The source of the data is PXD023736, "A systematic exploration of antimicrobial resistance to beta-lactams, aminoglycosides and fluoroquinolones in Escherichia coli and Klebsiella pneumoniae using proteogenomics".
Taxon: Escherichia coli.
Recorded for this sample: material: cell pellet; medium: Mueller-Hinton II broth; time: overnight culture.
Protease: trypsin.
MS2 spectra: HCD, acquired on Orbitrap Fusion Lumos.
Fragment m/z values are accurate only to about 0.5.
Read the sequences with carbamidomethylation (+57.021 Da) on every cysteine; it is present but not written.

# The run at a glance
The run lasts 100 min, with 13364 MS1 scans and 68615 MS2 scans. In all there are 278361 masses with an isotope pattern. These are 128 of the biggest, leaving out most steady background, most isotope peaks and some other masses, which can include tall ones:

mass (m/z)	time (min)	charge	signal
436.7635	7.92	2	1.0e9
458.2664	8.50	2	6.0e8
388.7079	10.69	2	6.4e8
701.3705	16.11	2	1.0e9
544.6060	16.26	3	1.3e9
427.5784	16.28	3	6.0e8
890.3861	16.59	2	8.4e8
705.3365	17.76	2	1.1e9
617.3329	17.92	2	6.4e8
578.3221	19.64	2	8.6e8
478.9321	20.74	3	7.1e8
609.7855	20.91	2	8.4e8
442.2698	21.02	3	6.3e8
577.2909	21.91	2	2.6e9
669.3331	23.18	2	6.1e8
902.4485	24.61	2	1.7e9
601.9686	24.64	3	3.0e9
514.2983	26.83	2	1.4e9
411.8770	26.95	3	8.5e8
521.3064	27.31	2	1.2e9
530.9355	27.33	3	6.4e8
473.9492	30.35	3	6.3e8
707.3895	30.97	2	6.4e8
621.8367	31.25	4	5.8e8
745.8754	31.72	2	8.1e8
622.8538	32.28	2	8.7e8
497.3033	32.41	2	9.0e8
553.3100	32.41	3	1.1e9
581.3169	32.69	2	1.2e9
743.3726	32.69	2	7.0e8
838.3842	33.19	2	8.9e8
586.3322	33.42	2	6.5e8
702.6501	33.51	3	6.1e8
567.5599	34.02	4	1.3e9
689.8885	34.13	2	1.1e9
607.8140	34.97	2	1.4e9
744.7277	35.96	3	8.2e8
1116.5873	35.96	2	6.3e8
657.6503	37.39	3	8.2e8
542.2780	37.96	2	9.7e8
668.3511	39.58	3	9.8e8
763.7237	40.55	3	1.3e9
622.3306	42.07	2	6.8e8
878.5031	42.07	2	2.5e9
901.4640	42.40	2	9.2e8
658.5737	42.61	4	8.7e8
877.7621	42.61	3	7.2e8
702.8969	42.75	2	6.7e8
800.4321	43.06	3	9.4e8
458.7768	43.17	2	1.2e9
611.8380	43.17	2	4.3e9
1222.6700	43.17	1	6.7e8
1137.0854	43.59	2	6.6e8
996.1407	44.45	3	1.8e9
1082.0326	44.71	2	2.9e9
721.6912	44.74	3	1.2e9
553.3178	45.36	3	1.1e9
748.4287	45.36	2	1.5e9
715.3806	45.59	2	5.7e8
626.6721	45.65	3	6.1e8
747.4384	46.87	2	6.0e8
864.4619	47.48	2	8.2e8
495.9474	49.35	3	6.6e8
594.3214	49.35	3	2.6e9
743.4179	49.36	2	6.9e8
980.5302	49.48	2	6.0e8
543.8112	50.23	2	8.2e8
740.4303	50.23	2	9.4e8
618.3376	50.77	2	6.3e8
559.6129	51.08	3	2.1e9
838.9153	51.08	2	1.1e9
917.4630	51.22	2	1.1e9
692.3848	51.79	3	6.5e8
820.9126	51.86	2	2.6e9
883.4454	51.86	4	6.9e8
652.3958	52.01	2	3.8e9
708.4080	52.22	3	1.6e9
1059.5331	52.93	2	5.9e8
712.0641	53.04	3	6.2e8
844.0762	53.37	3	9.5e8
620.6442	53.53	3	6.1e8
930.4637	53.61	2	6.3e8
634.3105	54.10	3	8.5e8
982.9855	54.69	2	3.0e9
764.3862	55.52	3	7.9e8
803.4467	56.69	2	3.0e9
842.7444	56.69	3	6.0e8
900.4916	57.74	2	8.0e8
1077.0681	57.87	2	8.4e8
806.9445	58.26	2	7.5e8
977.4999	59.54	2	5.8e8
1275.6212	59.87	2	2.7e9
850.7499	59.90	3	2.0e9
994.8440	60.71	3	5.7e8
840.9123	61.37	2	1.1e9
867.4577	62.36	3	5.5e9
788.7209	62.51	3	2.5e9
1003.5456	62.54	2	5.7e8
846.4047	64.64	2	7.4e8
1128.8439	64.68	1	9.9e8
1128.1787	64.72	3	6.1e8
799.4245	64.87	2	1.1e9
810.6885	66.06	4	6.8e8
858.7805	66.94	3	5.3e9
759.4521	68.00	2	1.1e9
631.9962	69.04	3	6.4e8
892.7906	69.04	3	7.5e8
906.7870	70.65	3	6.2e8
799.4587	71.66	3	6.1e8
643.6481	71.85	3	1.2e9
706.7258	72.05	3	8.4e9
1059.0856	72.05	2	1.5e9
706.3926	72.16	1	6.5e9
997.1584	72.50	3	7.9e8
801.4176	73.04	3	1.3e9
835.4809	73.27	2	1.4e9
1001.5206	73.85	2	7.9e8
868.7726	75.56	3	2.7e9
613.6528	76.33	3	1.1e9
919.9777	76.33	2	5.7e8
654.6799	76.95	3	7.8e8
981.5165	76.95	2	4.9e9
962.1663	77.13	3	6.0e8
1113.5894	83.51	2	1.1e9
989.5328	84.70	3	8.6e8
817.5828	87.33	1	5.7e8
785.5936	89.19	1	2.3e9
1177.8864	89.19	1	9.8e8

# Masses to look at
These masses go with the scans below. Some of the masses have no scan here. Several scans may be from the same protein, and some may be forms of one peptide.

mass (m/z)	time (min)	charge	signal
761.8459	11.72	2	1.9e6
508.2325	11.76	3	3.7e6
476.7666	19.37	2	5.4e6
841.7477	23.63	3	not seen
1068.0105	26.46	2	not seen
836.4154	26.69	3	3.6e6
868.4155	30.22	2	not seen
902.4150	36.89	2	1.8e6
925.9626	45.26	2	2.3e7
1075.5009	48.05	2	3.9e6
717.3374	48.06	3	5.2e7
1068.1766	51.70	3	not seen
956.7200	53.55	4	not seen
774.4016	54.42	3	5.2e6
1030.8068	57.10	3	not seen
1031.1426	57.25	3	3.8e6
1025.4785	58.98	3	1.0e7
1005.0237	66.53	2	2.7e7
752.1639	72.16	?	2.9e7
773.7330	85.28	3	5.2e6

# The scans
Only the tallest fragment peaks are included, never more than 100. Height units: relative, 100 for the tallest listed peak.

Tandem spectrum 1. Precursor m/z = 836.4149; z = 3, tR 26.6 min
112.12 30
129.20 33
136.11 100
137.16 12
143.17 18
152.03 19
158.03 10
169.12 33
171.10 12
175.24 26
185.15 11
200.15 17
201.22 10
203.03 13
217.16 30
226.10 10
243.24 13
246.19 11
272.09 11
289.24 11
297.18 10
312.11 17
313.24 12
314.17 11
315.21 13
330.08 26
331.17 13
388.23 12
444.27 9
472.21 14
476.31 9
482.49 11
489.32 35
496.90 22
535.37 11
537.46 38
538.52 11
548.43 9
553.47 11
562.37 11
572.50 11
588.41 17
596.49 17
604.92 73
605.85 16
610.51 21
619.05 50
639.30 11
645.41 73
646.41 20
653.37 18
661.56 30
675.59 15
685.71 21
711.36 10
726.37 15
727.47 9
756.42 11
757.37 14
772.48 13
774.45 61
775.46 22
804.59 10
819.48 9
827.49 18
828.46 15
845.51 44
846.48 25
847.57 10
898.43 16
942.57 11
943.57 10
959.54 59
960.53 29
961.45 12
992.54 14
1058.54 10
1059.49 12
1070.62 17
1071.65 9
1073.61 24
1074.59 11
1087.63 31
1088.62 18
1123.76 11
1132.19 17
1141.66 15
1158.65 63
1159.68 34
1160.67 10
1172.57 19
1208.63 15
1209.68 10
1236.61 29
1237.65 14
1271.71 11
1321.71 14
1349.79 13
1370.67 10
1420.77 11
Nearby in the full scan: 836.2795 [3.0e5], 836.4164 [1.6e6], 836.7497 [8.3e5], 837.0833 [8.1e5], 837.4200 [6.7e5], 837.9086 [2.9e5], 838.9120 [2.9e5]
Best candidate: LMKEDRDANYIAQNAEGVTVNR - 99%
From: Formate dehydrogenase-O major subunit (fdoG, P32176)
Ions assigned:
  136.11 Imm-Y
  175.24 y1
  217.16 a2
  289.24 y2
  388.23 y3
  489.32 y4
  537.46 b9^2
  588.41 y5
  619.05 b10^2
  645.41 y6
  646.41 y6+i
  675.59 b11^2
  756.42 b6-NH3 or y7-H2O
  774.45 y7
  775.46 y7+i
  827.49 y8-H2O
  845.51 y8
  846.48 y8+i
  942.57 y9-NH3 or b8-NH3
  959.54 y9 or b8
  1070.62 y10-NH3
  1071.65 y10-NH3+i
  1073.61 b9
  1074.59 b9+i
  1087.63 y10
  1088.62 y10+i
  1132.19 y20^2
  1141.66 y11-NH3
  1158.65 y11
  1159.68 y11+i
  1208.63 a10
  1236.61 b10
  1237.65 b10+i
  1271.71 y12
  1349.79 b11
  1420.77 b12

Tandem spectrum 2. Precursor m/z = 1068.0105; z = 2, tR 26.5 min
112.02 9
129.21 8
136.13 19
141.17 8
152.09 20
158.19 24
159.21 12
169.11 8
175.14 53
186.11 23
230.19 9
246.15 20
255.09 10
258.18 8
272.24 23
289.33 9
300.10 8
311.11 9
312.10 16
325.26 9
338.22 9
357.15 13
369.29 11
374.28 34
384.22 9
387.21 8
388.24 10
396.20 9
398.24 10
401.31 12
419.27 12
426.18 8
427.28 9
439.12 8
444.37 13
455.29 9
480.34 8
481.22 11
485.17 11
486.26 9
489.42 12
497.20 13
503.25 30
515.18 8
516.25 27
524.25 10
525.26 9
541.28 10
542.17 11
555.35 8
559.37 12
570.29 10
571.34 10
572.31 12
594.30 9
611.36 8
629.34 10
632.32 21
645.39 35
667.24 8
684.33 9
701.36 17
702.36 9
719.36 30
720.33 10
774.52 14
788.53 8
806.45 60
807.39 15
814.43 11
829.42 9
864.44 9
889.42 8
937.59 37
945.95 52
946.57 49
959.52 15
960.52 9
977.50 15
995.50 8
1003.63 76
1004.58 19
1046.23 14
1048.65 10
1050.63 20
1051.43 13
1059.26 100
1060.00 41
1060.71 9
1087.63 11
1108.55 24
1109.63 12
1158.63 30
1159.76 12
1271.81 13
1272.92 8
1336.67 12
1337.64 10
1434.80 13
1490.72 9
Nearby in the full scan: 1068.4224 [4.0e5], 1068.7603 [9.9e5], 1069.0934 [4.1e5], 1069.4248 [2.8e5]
Compared with scan 1, this peptide measures about 372.22 Da lighter. Shared peaks include that scan's y2, y3, y4, y6, y7, y10, y11 and y12. Moved by the same mass, divided by the ion's charge: that scan's b9 to 701.36 (b6 here), b10 to 864.44 (b7 here), b11 to 977.50 (b8 here), b12 to 1048.65 (b9 here), y20^2 to 945.95 (y17^2 here).
Best candidate: EDRDANYIAQNAEGVTVNR - 99%
From: Formate dehydrogenase-O major subunit (fdoG, P32176)
Ions assigned:
  136.13 Imm-Y
  175.14 y1
  289.33 y2
  384.22 b3-NH3
  388.24 y3
  401.31 b3
  480.34 y9^2
  489.42 y4
  516.25 b4
  559.37 a5
  570.29 b5-NH3
  645.39 y6
  684.33 b6-NH3
  701.36 b6
  702.36 b6+i
  774.52 y7
  864.44 b7
  945.95 y17^2
  959.52 y9
  977.50 b8
  1003.63 y18^2
  1048.65 b9
  1059.26 precursor-H2O^2
  1087.63 y10
  1158.63 y11
  1159.76 y11+i
  1271.81 y12
  1272.92 y12+i
  1434.80 y13
  1490.72 b13

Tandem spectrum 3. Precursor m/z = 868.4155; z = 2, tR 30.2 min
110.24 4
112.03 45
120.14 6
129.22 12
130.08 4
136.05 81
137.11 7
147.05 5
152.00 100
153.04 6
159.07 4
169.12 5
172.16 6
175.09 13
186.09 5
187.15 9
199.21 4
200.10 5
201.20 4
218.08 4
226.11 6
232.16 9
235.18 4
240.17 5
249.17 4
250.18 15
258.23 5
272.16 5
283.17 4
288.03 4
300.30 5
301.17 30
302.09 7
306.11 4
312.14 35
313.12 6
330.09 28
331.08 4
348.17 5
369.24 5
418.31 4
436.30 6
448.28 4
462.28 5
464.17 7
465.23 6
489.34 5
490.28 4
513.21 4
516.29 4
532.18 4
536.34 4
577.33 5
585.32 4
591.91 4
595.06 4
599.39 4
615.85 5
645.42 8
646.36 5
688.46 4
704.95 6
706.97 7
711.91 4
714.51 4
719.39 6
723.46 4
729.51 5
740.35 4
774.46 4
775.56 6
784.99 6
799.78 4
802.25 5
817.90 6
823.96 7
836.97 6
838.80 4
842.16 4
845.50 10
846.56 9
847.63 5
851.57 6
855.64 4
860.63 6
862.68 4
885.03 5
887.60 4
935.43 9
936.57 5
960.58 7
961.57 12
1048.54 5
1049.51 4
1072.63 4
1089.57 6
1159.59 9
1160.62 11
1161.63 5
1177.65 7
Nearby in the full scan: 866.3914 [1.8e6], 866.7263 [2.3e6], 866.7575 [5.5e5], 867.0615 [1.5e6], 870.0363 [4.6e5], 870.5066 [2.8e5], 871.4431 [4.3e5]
Against scan 2, this peptide measures about 399.19 Da lighter. The peaks in common include scan 2's y1, y4, y6 and y7.
Best candidate: DANYIAQN[Deamidated]AEGVTVNR - 70%; DANYIAQNAEGVTVN[Deamidated]R - 20%
The doubt is over which residue is modified.
From: Formate dehydrogenase-O major subunit (fdoG, P32176)
Ions assigned for the first candidate:
  136.05 Imm-Y
  159.07 a2
  169.12 b2-H2O
  175.09 y1
  187.15 b2
  272.16 y2-NH3
  283.17 b3-H2O
  301.17 b3
  436.30 a4
  464.17 b4
  489.34 y4
  577.33 b5
  645.42 y6
  774.46 y7
  845.50 y8
  960.58 y9
  1159.59 y11

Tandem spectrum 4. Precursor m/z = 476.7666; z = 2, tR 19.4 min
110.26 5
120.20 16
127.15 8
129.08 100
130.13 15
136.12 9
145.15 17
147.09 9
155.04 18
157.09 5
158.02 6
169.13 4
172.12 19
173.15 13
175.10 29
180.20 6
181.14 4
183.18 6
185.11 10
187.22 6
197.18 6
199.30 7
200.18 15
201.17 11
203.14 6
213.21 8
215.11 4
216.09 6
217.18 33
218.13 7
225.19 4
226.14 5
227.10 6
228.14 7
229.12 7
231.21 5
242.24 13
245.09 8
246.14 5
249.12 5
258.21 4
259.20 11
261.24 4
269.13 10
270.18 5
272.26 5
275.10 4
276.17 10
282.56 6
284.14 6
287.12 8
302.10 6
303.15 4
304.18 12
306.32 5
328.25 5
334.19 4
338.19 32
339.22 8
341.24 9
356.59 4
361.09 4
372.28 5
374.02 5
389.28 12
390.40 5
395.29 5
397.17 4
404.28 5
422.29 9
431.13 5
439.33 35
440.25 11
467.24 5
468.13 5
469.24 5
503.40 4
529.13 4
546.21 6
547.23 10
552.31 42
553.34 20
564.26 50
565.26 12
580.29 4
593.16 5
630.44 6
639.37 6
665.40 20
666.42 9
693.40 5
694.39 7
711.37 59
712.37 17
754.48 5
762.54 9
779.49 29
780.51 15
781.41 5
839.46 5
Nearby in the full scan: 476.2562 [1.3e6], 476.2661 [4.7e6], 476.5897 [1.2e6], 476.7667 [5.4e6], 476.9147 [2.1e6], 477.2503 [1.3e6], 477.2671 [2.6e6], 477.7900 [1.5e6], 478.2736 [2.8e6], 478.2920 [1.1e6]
Best candidate: LKFPEYR - 99%
From: Formate dehydrogenase-O major subunit (fdoG, P32176)
Ions assigned:
  120.20 Imm-F
  136.12 Imm-Y
  157.09 y1-H2O
  175.10 y1
  225.19 b2-NH3
  242.24 b2
  338.19 y2
  372.28 b3-NH3
  389.28 b3
  467.24 y3
  547.23 y4-NH3
  564.26 y4
  565.26 y4+i
  693.40 y5-H2O
  711.37 y5
  712.37 y5+i
  839.46 y6

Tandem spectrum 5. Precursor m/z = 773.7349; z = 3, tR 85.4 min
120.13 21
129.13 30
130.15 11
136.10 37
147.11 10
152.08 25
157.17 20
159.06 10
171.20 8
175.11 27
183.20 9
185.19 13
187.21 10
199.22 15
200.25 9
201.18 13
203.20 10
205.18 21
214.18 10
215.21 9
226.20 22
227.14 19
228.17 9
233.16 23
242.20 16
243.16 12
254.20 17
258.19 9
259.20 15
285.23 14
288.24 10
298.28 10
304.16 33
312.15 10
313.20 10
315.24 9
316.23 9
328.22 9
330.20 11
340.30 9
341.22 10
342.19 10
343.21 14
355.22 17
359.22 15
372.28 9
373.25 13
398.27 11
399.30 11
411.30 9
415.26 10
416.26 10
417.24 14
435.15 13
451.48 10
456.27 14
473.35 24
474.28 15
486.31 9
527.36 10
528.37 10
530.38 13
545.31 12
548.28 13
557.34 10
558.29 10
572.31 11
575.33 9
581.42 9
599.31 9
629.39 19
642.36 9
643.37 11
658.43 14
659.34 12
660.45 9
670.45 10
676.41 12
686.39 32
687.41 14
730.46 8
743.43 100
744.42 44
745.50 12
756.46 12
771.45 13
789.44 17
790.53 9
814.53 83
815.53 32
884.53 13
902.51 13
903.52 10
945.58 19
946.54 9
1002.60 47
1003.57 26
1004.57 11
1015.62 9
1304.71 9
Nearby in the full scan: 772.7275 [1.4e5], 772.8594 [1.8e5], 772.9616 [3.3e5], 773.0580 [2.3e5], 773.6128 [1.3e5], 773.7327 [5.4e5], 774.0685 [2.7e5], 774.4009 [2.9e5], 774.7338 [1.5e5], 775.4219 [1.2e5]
Best candidate: TMAMIQLLLGNMGMAGGGVNALR - 99%
From: Formate dehydrogenase-O major subunit (fdoG, P32176) (or a close relative)
Ions assigned:
  157.17 y1-H2O
  175.11 y1
  205.18 a2
  233.16 b2
  288.24 y2
  304.16 b3
  341.22 y3-H2O
  359.22 y3
  417.24 b4-H2O
  435.15 b4
  456.27 y4-NH3
  473.35 y4
  548.28 b5
  572.31 y5
  629.39 y6
  676.41 b6
  686.39 y7
  687.41 y7+i
  743.43 y8
  744.42 y8+i
  771.45 b7-H2O
  789.44 b7
  790.53 b7+i
  814.53 y9
  815.53 y9+i
  884.53 b8-H2O
  902.51 b8
  903.52 b8+i
  945.58 y10
  946.54 y10+i
  1002.60 y11
  1003.57 y11+i
  1015.62 b9
  1304.71 y14

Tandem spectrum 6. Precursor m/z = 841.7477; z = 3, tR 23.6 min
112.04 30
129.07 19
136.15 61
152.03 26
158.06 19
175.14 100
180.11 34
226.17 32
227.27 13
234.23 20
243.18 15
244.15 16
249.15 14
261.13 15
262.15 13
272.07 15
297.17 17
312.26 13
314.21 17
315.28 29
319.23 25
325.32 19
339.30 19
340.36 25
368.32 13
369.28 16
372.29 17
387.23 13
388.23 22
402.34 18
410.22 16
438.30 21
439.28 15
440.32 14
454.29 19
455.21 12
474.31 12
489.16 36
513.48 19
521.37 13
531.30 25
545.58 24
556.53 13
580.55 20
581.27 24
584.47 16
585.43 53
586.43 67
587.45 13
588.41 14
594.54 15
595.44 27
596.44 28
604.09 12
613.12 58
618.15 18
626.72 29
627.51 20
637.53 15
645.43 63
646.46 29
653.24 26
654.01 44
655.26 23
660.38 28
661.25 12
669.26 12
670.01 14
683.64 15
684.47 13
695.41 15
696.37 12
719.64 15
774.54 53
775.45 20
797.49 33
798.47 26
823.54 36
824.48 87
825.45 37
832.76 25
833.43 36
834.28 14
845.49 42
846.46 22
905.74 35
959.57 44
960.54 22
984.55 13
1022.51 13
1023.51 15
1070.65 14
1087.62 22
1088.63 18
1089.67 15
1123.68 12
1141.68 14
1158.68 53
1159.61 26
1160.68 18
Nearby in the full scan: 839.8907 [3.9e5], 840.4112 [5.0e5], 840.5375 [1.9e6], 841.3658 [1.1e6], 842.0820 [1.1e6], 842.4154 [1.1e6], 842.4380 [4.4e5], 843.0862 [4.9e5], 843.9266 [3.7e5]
Compared with scan 1, this peptide measures about 16.00 Da heavier. The peaks in common include that scan's y3, y4, y5, y6, y7, y8, y10 and y11. Shifted by that mass, divided by the ion's charge: scan 1's b11^2 to 683.64.
Best candidate: LM[Oxidation]KEDRDANYIAQNAEGVTVNR - 99%
From: Formate dehydrogenase-O major subunit (fdoG, P32176)
Ions assigned:
  136.15 Imm-Y
  175.14 y1
  243.18 b2-H2O
  261.13 b2
  372.29 b3-NH3
  388.23 y3
  489.16 y4
  588.41 y5
  645.43 y6
  646.46 y6+i
  683.64 b11^2
  774.54 y7
  775.45 y7+i
  845.49 y8
  846.46 y8+i
  959.57 y9
  960.54 y9+i
  1087.62 y10
  1088.63 y10+i
  1158.68 y11
  1159.61 y11+i

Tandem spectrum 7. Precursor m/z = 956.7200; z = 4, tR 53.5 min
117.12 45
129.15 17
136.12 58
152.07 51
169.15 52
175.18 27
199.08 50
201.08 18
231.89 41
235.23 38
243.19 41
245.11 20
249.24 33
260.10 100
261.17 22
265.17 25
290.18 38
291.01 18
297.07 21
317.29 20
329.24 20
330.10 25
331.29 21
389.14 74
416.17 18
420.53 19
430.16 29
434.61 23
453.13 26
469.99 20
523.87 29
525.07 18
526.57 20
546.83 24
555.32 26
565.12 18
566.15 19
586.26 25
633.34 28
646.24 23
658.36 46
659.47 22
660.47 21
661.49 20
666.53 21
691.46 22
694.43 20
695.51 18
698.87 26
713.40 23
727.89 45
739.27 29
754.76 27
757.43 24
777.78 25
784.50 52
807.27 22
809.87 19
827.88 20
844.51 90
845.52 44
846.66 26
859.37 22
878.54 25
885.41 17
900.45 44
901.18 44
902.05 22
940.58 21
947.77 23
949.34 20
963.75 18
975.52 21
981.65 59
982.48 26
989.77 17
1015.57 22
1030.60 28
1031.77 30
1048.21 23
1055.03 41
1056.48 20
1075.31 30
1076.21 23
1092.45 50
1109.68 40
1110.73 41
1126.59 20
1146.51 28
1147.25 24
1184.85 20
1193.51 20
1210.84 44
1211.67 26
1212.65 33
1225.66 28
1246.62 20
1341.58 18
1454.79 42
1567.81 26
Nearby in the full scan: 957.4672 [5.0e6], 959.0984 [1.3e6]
Best candidate: VCEYIAETSAHDKTASFLYALGWTQHSVGAQNIR - 90%
From: Formate dehydrogenase-O major subunit (fdoG, P32176)
Ions assigned:
  136.12 Imm-Y
  175.18 y1
  260.10 b2
  389.14 b3
  555.32 y10^2
  658.36 y6
  659.47 y6+i
  698.87 y12^2
  757.43 y7
  844.51 y8
  845.52 y8+i
  901.18 y24^3 or y16^2
  981.65 y9
  982.48 y9+i
  1056.48 b28^3
  1109.68 y10
  1210.84 y11
  1211.67 y11+i

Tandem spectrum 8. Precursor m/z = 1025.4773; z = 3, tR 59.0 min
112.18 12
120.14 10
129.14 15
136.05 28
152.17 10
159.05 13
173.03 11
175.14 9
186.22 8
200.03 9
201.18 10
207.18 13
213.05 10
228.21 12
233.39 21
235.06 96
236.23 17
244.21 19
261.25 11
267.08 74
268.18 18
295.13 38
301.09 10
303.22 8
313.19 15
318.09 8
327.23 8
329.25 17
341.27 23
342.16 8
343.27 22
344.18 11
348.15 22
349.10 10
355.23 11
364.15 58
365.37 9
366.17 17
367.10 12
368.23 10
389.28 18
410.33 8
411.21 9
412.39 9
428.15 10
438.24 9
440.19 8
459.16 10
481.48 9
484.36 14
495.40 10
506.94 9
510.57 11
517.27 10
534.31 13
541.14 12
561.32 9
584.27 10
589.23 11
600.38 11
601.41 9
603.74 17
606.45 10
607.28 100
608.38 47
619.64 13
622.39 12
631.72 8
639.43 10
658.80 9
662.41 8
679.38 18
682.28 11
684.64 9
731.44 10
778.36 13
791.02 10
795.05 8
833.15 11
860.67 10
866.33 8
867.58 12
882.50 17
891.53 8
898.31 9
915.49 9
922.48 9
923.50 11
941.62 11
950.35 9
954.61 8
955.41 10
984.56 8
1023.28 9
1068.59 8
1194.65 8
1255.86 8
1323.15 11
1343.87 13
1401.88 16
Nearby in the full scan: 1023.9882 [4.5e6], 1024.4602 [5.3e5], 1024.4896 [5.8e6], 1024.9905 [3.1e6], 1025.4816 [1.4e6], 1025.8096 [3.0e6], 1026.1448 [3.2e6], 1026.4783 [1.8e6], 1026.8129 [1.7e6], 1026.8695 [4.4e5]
Best candidate: MYAEQGGANPDQVLNMTWNYAIPHEPK - 90%
From: a variant or close relative of Formate dehydrogenase-O major subunit (fdoG, P32176)
Ions assigned:
  129.14 y1-H2O
  136.05 Imm-Y
  159.05 Imm-W
  244.21 y2
  267.08 a2
  295.13 b2
  348.15 b3-H2O
  355.23 y3-H2O
  366.17 b3
  495.40 b4
  607.28 y5
  608.38 y5+i
  662.41 b6-H2O
  795.05 b15^2
  860.67 b16^2
  922.48 b9
  954.61 y8
  1068.59 y9

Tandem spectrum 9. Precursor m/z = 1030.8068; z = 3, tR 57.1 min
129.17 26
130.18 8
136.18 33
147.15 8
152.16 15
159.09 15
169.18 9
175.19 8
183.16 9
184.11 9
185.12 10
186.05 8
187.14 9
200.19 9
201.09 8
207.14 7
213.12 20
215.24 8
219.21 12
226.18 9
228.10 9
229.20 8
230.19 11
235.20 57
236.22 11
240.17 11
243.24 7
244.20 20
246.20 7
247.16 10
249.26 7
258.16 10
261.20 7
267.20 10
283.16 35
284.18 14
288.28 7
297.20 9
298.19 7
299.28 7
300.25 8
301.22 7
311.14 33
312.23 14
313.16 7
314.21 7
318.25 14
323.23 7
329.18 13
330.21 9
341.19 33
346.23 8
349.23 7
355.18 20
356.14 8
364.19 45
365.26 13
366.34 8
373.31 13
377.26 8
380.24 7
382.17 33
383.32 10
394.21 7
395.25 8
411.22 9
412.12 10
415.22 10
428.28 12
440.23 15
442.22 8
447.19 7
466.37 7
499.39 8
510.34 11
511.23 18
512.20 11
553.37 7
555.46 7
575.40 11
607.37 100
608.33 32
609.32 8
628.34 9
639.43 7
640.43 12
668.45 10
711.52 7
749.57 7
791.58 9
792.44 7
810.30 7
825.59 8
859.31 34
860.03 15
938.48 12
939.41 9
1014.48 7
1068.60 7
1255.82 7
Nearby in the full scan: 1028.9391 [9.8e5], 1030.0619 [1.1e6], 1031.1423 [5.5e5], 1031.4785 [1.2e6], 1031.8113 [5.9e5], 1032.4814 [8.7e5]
Relative to scan 8, the neutral mass is about 15.99 Da heavier. The peaks in common include that scan's y2, y5 and y9. Shifted by that mass: that scan's b2 to 311.14, b3 to 382.17, b4 to 511.23, b9 to 938.48.
Best candidate: M[Oxidation]YAEQGGANPDQVLNMTWNYAIPHEPK - 90%
From: a variant or close relative of Formate dehydrogenase-O major subunit (fdoG, P32176)
Ions assigned:
  129.17 y1-H2O
  136.18 Imm-Y
  147.15 y1
  159.09 Imm-W
  187.14 y3^2
  226.18 y2-H2O
  244.20 y2
  283.16 a2
  311.14 b2
  364.19 b3-H2O
  365.26 b3-H2O+i
  373.31 y3
  382.17 b3
  383.32 b3+i
  510.34 y4
  511.23 b4
  607.37 y5
  608.33 y5+i
  791.58 y7
  859.31 b16-H2O^2
  938.48 b9
  939.41 b9+i
  1068.60 y9

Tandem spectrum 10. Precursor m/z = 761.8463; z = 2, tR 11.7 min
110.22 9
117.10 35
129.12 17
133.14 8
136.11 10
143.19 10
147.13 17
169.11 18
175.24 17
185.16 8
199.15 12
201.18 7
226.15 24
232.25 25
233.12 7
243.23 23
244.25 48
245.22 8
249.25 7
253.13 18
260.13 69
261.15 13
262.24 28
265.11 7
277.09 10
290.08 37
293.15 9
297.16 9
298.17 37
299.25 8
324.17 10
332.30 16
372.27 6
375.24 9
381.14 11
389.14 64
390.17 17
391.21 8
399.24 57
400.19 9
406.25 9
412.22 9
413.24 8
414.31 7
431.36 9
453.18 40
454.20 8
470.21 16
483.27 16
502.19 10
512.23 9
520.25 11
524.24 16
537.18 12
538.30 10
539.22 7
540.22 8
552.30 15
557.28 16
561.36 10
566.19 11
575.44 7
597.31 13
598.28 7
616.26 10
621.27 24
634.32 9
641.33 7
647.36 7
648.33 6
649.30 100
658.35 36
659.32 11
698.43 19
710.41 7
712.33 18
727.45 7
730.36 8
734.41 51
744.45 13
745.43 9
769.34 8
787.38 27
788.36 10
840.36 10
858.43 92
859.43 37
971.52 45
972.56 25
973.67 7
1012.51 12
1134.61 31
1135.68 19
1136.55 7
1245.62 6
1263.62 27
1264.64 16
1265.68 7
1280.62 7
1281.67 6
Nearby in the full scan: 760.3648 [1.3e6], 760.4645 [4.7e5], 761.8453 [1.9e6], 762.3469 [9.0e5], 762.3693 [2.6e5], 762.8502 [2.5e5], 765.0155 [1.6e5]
Best candidate: VCEYIAETSAHDK - 99%
From: Formate dehydrogenase-O major subunit (fdoG, P32176)
Ions assigned:
  110.22 Imm-H
  129.12 y1-H2O
  136.11 Imm-Y
  147.13 y1
  232.25 a2
  260.13 b2
  262.24 y2
  389.14 b3
  390.17 b3+i
  399.24 y3
  400.19 y3+i
  470.21 y4
  524.24 a4
  540.22 y5-NH3
  552.30 b4
  557.28 y5
  641.33 y6-NH3
  647.36 b5-H2O
  658.35 y6
  659.32 y6+i
  712.33 y12^2
  769.34 y7-H2O
  787.38 y7
  788.36 y7+i
  858.43 y8
  859.43 y8+i
  971.52 y9
  972.56 y9+i
  1134.61 y10
  1135.68 y10+i
  1245.62 y11-H2O
  1263.62 y11
  1264.64 y11+i

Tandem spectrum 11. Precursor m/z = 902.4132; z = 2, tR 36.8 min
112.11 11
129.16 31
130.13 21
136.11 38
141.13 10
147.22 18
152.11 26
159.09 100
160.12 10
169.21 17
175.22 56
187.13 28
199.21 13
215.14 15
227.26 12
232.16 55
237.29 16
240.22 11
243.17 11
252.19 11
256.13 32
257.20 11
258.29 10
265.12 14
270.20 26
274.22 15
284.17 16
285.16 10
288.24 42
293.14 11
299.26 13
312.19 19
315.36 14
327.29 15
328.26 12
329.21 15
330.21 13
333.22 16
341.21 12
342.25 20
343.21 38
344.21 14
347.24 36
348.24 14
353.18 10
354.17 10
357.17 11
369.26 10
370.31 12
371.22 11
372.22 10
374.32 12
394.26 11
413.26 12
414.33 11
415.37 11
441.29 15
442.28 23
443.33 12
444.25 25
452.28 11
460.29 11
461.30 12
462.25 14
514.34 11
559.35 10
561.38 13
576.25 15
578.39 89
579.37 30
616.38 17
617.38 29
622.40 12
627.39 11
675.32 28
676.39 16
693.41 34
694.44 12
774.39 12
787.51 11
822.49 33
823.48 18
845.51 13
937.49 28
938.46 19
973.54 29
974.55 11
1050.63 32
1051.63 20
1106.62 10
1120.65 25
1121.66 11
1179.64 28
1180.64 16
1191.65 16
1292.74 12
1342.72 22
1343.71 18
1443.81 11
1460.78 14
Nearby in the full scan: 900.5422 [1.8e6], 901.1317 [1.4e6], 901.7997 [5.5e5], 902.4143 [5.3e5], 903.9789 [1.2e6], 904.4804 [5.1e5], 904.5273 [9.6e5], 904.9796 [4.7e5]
Best candidate: SSWTYELDEN[Deamidated]GFAKR - 98%
From: Formate dehydrogenase-O major subunit (fdoG, P32176)
Ions assigned:
  136.11 Imm-Y
  147.22 a2
  159.09 Imm-W
  175.22 y1
  333.22 a3
  343.21 b3-H2O
  374.32 y3
  444.25 b4-H2O
  462.25 b4
  561.38 y5-NH3
  578.39 y5
  579.37 y5+i
  693.41 y6
  694.44 y6+i
  822.49 y7
  823.48 y7+i
  937.49 y8
  938.46 y8+i
  1050.63 y9
  1051.63 y9+i
  1179.64 y10
  1180.64 y10+i
  1342.72 y11
  1343.71 y11+i
  1443.81 y12

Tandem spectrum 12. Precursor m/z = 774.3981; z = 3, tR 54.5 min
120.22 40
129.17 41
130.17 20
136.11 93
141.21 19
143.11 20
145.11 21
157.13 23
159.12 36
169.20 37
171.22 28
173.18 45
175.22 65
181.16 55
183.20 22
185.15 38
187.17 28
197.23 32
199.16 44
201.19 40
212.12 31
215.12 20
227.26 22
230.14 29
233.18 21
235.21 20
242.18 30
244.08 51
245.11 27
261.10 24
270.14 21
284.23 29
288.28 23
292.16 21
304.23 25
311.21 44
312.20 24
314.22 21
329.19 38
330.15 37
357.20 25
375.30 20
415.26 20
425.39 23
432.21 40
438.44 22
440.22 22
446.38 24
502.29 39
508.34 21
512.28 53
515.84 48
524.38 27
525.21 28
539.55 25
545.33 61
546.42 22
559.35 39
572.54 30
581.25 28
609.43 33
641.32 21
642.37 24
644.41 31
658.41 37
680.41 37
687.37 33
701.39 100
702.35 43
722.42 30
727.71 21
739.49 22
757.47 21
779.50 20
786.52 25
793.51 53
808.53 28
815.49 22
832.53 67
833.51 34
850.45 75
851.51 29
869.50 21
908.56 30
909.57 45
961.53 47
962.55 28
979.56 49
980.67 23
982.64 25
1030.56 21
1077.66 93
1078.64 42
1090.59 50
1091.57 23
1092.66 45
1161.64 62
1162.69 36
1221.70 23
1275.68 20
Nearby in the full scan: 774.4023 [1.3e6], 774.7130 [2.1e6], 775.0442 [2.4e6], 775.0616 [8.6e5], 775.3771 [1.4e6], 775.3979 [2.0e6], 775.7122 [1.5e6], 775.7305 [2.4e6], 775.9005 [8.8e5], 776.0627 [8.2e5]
Best candidate: unidentified

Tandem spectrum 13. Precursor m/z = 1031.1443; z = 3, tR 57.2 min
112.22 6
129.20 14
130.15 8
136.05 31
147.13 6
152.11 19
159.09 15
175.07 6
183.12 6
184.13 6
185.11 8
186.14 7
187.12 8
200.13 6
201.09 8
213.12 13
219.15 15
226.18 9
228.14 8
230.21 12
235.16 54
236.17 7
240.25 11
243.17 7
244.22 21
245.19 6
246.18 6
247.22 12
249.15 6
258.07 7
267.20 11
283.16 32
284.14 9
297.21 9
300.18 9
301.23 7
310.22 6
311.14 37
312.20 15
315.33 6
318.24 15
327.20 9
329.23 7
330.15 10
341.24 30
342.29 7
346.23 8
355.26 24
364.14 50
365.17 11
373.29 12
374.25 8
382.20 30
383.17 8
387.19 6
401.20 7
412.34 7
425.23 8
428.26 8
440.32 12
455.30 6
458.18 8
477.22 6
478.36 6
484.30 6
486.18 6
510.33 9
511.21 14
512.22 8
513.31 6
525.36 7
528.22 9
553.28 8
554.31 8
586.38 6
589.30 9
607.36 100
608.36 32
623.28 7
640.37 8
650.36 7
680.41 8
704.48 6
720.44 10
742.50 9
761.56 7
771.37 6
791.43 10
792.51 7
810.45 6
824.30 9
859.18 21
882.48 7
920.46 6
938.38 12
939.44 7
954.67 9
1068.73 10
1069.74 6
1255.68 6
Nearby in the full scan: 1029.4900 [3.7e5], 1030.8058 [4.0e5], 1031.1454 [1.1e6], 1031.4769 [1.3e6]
Best candidate: M[Oxidation]YAEQGGANPDQVLNMTWNYAIPHEPK isolated at M+1 - 85%; M[Oxidation]YAEQGGANPDQVLNMTWN[Deamidated]YAIPHEPK - 10%
Deamidation and a 13C precursor both add about 1 Da.
From: a variant or close relative of Formate dehydrogenase-O major subunit (fdoG, P32176)
Ions assigned for the first candidate:
  129.20 y1-H2O
  136.05 Imm-Y
  147.13 y1
  159.09 Imm-W
  187.12 y3^2
  226.18 y2-H2O
  244.22 y2
  283.16 a2
  311.14 b2
  355.26 y3-H2O
  364.14 b3-H2O
  365.17 b3-H2O+i
  373.29 y3
  382.20 b3
  383.17 b3+i
  510.33 y4
  511.21 b4
  589.30 y5-H2O
  607.36 y5
  608.36 y5+i
  720.44 y6
  791.43 y7
  824.30 b8
  920.46 b9-H2O
  938.38 b9
  939.44 b9+i
  954.67 y8

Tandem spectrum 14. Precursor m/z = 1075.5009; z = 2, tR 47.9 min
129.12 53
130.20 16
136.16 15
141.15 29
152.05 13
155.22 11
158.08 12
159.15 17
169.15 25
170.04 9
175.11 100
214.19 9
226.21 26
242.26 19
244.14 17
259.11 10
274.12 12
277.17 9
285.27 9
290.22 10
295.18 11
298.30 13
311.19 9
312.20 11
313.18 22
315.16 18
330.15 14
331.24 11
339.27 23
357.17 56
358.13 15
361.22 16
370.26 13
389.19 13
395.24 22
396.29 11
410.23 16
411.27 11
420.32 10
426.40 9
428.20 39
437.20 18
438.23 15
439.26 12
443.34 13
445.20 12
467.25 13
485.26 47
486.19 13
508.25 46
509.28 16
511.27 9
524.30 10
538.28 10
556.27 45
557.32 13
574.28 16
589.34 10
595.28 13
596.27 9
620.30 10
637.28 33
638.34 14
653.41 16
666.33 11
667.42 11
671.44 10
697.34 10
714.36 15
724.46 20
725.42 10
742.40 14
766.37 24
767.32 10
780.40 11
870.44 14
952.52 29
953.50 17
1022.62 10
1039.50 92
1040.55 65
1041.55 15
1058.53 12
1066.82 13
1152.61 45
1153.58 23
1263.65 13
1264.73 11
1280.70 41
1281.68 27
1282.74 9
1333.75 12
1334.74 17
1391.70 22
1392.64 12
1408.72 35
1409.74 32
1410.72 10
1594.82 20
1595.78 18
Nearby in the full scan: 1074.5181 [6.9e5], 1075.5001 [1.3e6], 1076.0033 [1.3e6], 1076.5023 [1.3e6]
Best candidate: APGSDKWQQISWEEAFDR - 99%
From: Formate dehydrogenase-O major subunit (fdoG, P32176)
Ions assigned:
  141.15 a2
  158.08 y1-NH3
  159.15 Imm-W
  169.15 b2
  175.11 y1
  226.21 b3
  285.27 a4
  290.22 y2
  295.18 b4-H2O
  313.18 b4
  410.23 b5-H2O
  428.20 b5
  437.20 y3
  508.25 y4
  509.28 y4+i
  538.28 b6-H2O
  556.27 b6
  557.32 b6+i
  620.30 y5-NH3
  637.28 y5
  638.34 y5+i
  714.36 a7
  724.46 b7-H2O
  742.40 b7
  766.37 y6
  767.32 y6+i
  870.44 b8
  952.52 y7
  953.50 y7+i
  1039.50 y8
  1040.55 y8+i
  1066.82 precursor-H2O^2
  1152.61 y9
  1153.58 y9+i
  1263.65 y10-NH3
  1264.73 y10-NH3+i
  1280.70 y10
  1281.68 y10+i
  1391.70 y11-NH3
  1392.64 y11-NH3+i
  1408.72 y11
  1409.74 y11+i
  1594.82 y12
  1595.78 y12+i

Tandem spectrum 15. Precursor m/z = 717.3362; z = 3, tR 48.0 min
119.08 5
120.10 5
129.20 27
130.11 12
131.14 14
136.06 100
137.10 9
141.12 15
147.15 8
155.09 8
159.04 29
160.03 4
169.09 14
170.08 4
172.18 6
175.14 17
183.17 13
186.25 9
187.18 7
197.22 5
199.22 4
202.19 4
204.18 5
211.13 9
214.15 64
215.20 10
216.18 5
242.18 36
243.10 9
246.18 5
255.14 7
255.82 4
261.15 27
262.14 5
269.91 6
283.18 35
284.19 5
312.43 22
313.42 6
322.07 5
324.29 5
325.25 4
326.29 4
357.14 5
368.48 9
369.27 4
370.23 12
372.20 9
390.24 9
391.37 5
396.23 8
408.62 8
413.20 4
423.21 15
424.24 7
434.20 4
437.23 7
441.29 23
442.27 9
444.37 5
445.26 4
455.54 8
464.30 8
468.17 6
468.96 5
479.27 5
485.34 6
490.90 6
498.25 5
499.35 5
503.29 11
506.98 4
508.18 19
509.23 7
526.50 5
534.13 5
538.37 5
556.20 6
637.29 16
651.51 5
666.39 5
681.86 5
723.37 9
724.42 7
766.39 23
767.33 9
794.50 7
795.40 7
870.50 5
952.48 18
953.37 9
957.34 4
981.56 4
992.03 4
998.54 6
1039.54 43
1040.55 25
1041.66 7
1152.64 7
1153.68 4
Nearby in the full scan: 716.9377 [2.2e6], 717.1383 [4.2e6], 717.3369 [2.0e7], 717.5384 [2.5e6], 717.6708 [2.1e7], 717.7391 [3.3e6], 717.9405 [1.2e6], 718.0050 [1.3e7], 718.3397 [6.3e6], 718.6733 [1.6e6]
The same neutral mass as scan 14, at another charge and at about the same time. Shared peaks include that scan's y1, y3, y4, y5, y6, y7, y8 and y9.
Best candidate: APGSDKWQQISWEEAFDR - 99%
From: Formate dehydrogenase-O major subunit (fdoG, P32176)
Ions assigned:
  120.10 Imm-F
  141.12 a2
  159.04 Imm-W
  169.09 b2
  175.14 y1
  437.23 y3
  508.18 y4
  509.23 y4+i
  637.29 y5
  766.39 y6
  767.33 y6+i
  870.50 b8
  952.48 y7
  953.37 y7+i
  998.54 b9
  1039.54 y8
  1040.55 y8+i
  1152.64 y9
  1153.68 y9+i

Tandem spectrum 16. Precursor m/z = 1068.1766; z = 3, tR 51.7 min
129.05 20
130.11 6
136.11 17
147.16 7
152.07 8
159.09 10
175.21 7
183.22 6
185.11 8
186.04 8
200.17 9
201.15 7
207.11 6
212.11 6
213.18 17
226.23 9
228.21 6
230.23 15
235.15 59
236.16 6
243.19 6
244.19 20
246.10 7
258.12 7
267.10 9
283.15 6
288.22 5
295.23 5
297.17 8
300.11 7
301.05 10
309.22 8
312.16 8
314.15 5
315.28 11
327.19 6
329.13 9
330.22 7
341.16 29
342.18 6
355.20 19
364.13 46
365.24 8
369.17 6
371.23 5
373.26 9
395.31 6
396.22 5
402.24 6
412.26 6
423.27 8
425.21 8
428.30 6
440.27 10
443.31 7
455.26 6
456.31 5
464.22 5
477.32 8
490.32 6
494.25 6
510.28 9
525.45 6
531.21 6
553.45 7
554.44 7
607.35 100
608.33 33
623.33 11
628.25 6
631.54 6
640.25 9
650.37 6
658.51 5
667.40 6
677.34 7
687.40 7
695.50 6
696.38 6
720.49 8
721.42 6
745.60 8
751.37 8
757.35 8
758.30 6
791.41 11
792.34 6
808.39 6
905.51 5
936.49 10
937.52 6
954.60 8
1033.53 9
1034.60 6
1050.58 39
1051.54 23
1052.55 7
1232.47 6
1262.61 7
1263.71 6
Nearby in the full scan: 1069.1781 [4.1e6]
Relative to scan 8, the neutral mass is about 128.10 Da heavier. The peaks in common include that scan's y2, y5 and y8. Shifted by that mass: that scan's b2 to 423.27 (b3 here), b3 to 494.25 (b4 here), b4 to 623.33 (b5 here), b9 to 1050.58 (b10 here).
Best candidate: KMYAEQGGANPDQVLNMTWNYAIPHEPK - 99%
From: a variant or close relative of Formate dehydrogenase-O major subunit (fdoG, P32176)
Ions assigned:
  129.05 y1-H2O
  136.11 Imm-Y
  147.16 y1
  159.09 Imm-W
  226.23 y2-H2O
  243.19 b2-NH3
  244.19 y2
  355.20 y3-H2O
  373.26 y3
  395.31 a3
  423.27 b3
  494.25 b4
  510.28 y4
  607.35 y5
  608.33 y5+i
  623.33 b5
  720.49 y6
  745.60 b14^2
  751.37 b6
  791.41 y7 or b7-NH3
  808.39 b7
  936.49 b9
  954.60 y8
  1033.53 b10-NH3
  1034.60 b10-NH3+i
  1050.58 b10
  1262.61 b12
  1263.71 b12+i

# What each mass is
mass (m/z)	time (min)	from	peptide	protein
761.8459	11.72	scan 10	VCEYIAETSAHDK	fdoG
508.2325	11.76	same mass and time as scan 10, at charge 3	VCEYIAETSAHDK	fdoG
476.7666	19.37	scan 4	LKFPEYR	fdoG
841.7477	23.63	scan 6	LM[Oxidation]KEDRDANYIAQNAEGVTVNR	fdoG
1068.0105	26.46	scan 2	EDRDANYIAQNAEGVTVNR	fdoG
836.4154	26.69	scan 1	LMKEDRDANYIAQNAEGVTVNR	fdoG
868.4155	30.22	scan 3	DANYIAQN[Deamidated]AEGVTVNR (site uncertain)	fdoG
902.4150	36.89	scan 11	SSWTYELDEN[Deamidated]GFAKR	fdoG
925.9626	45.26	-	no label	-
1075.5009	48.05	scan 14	APGSDKWQQISWEEAFDR	fdoG
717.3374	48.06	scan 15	APGSDKWQQISWEEAFDR	fdoG
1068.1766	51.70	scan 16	KMYAEQGGANPDQVLNMTWNYAIPHEPK	a variant or close relative of fdoG
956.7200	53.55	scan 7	VCEYIAETSAHDKTASFLYALGWTQHSVGAQNIR	fdoG
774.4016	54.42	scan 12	no label	-
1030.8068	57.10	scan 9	M[Oxidation]YAEQGGANPDQVLNMTWNYAIPHEPK	a variant or close relative of fdoG
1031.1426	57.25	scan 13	M[Oxidation]YAEQGGANPDQVLNMTWNYAIPHEPK isolated at M+1	a variant or close relative of fdoG
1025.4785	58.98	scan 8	MYAEQGGANPDQVLNMTWNYAIPHEPK	a variant or close relative of fdoG
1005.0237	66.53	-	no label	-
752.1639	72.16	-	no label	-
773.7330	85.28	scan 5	TMAMIQLLLGNMGMAGGGVNALR	fdoG (or a close relative)

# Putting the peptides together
- Scans 1, 2, 3, 4, 5, 6, 7, 8, 9, 10, 11, 13, 14, 15 and 16: 11 peptides of Formate dehydrogenase-O major subunit (fdoG, P32176) or of its close relatives.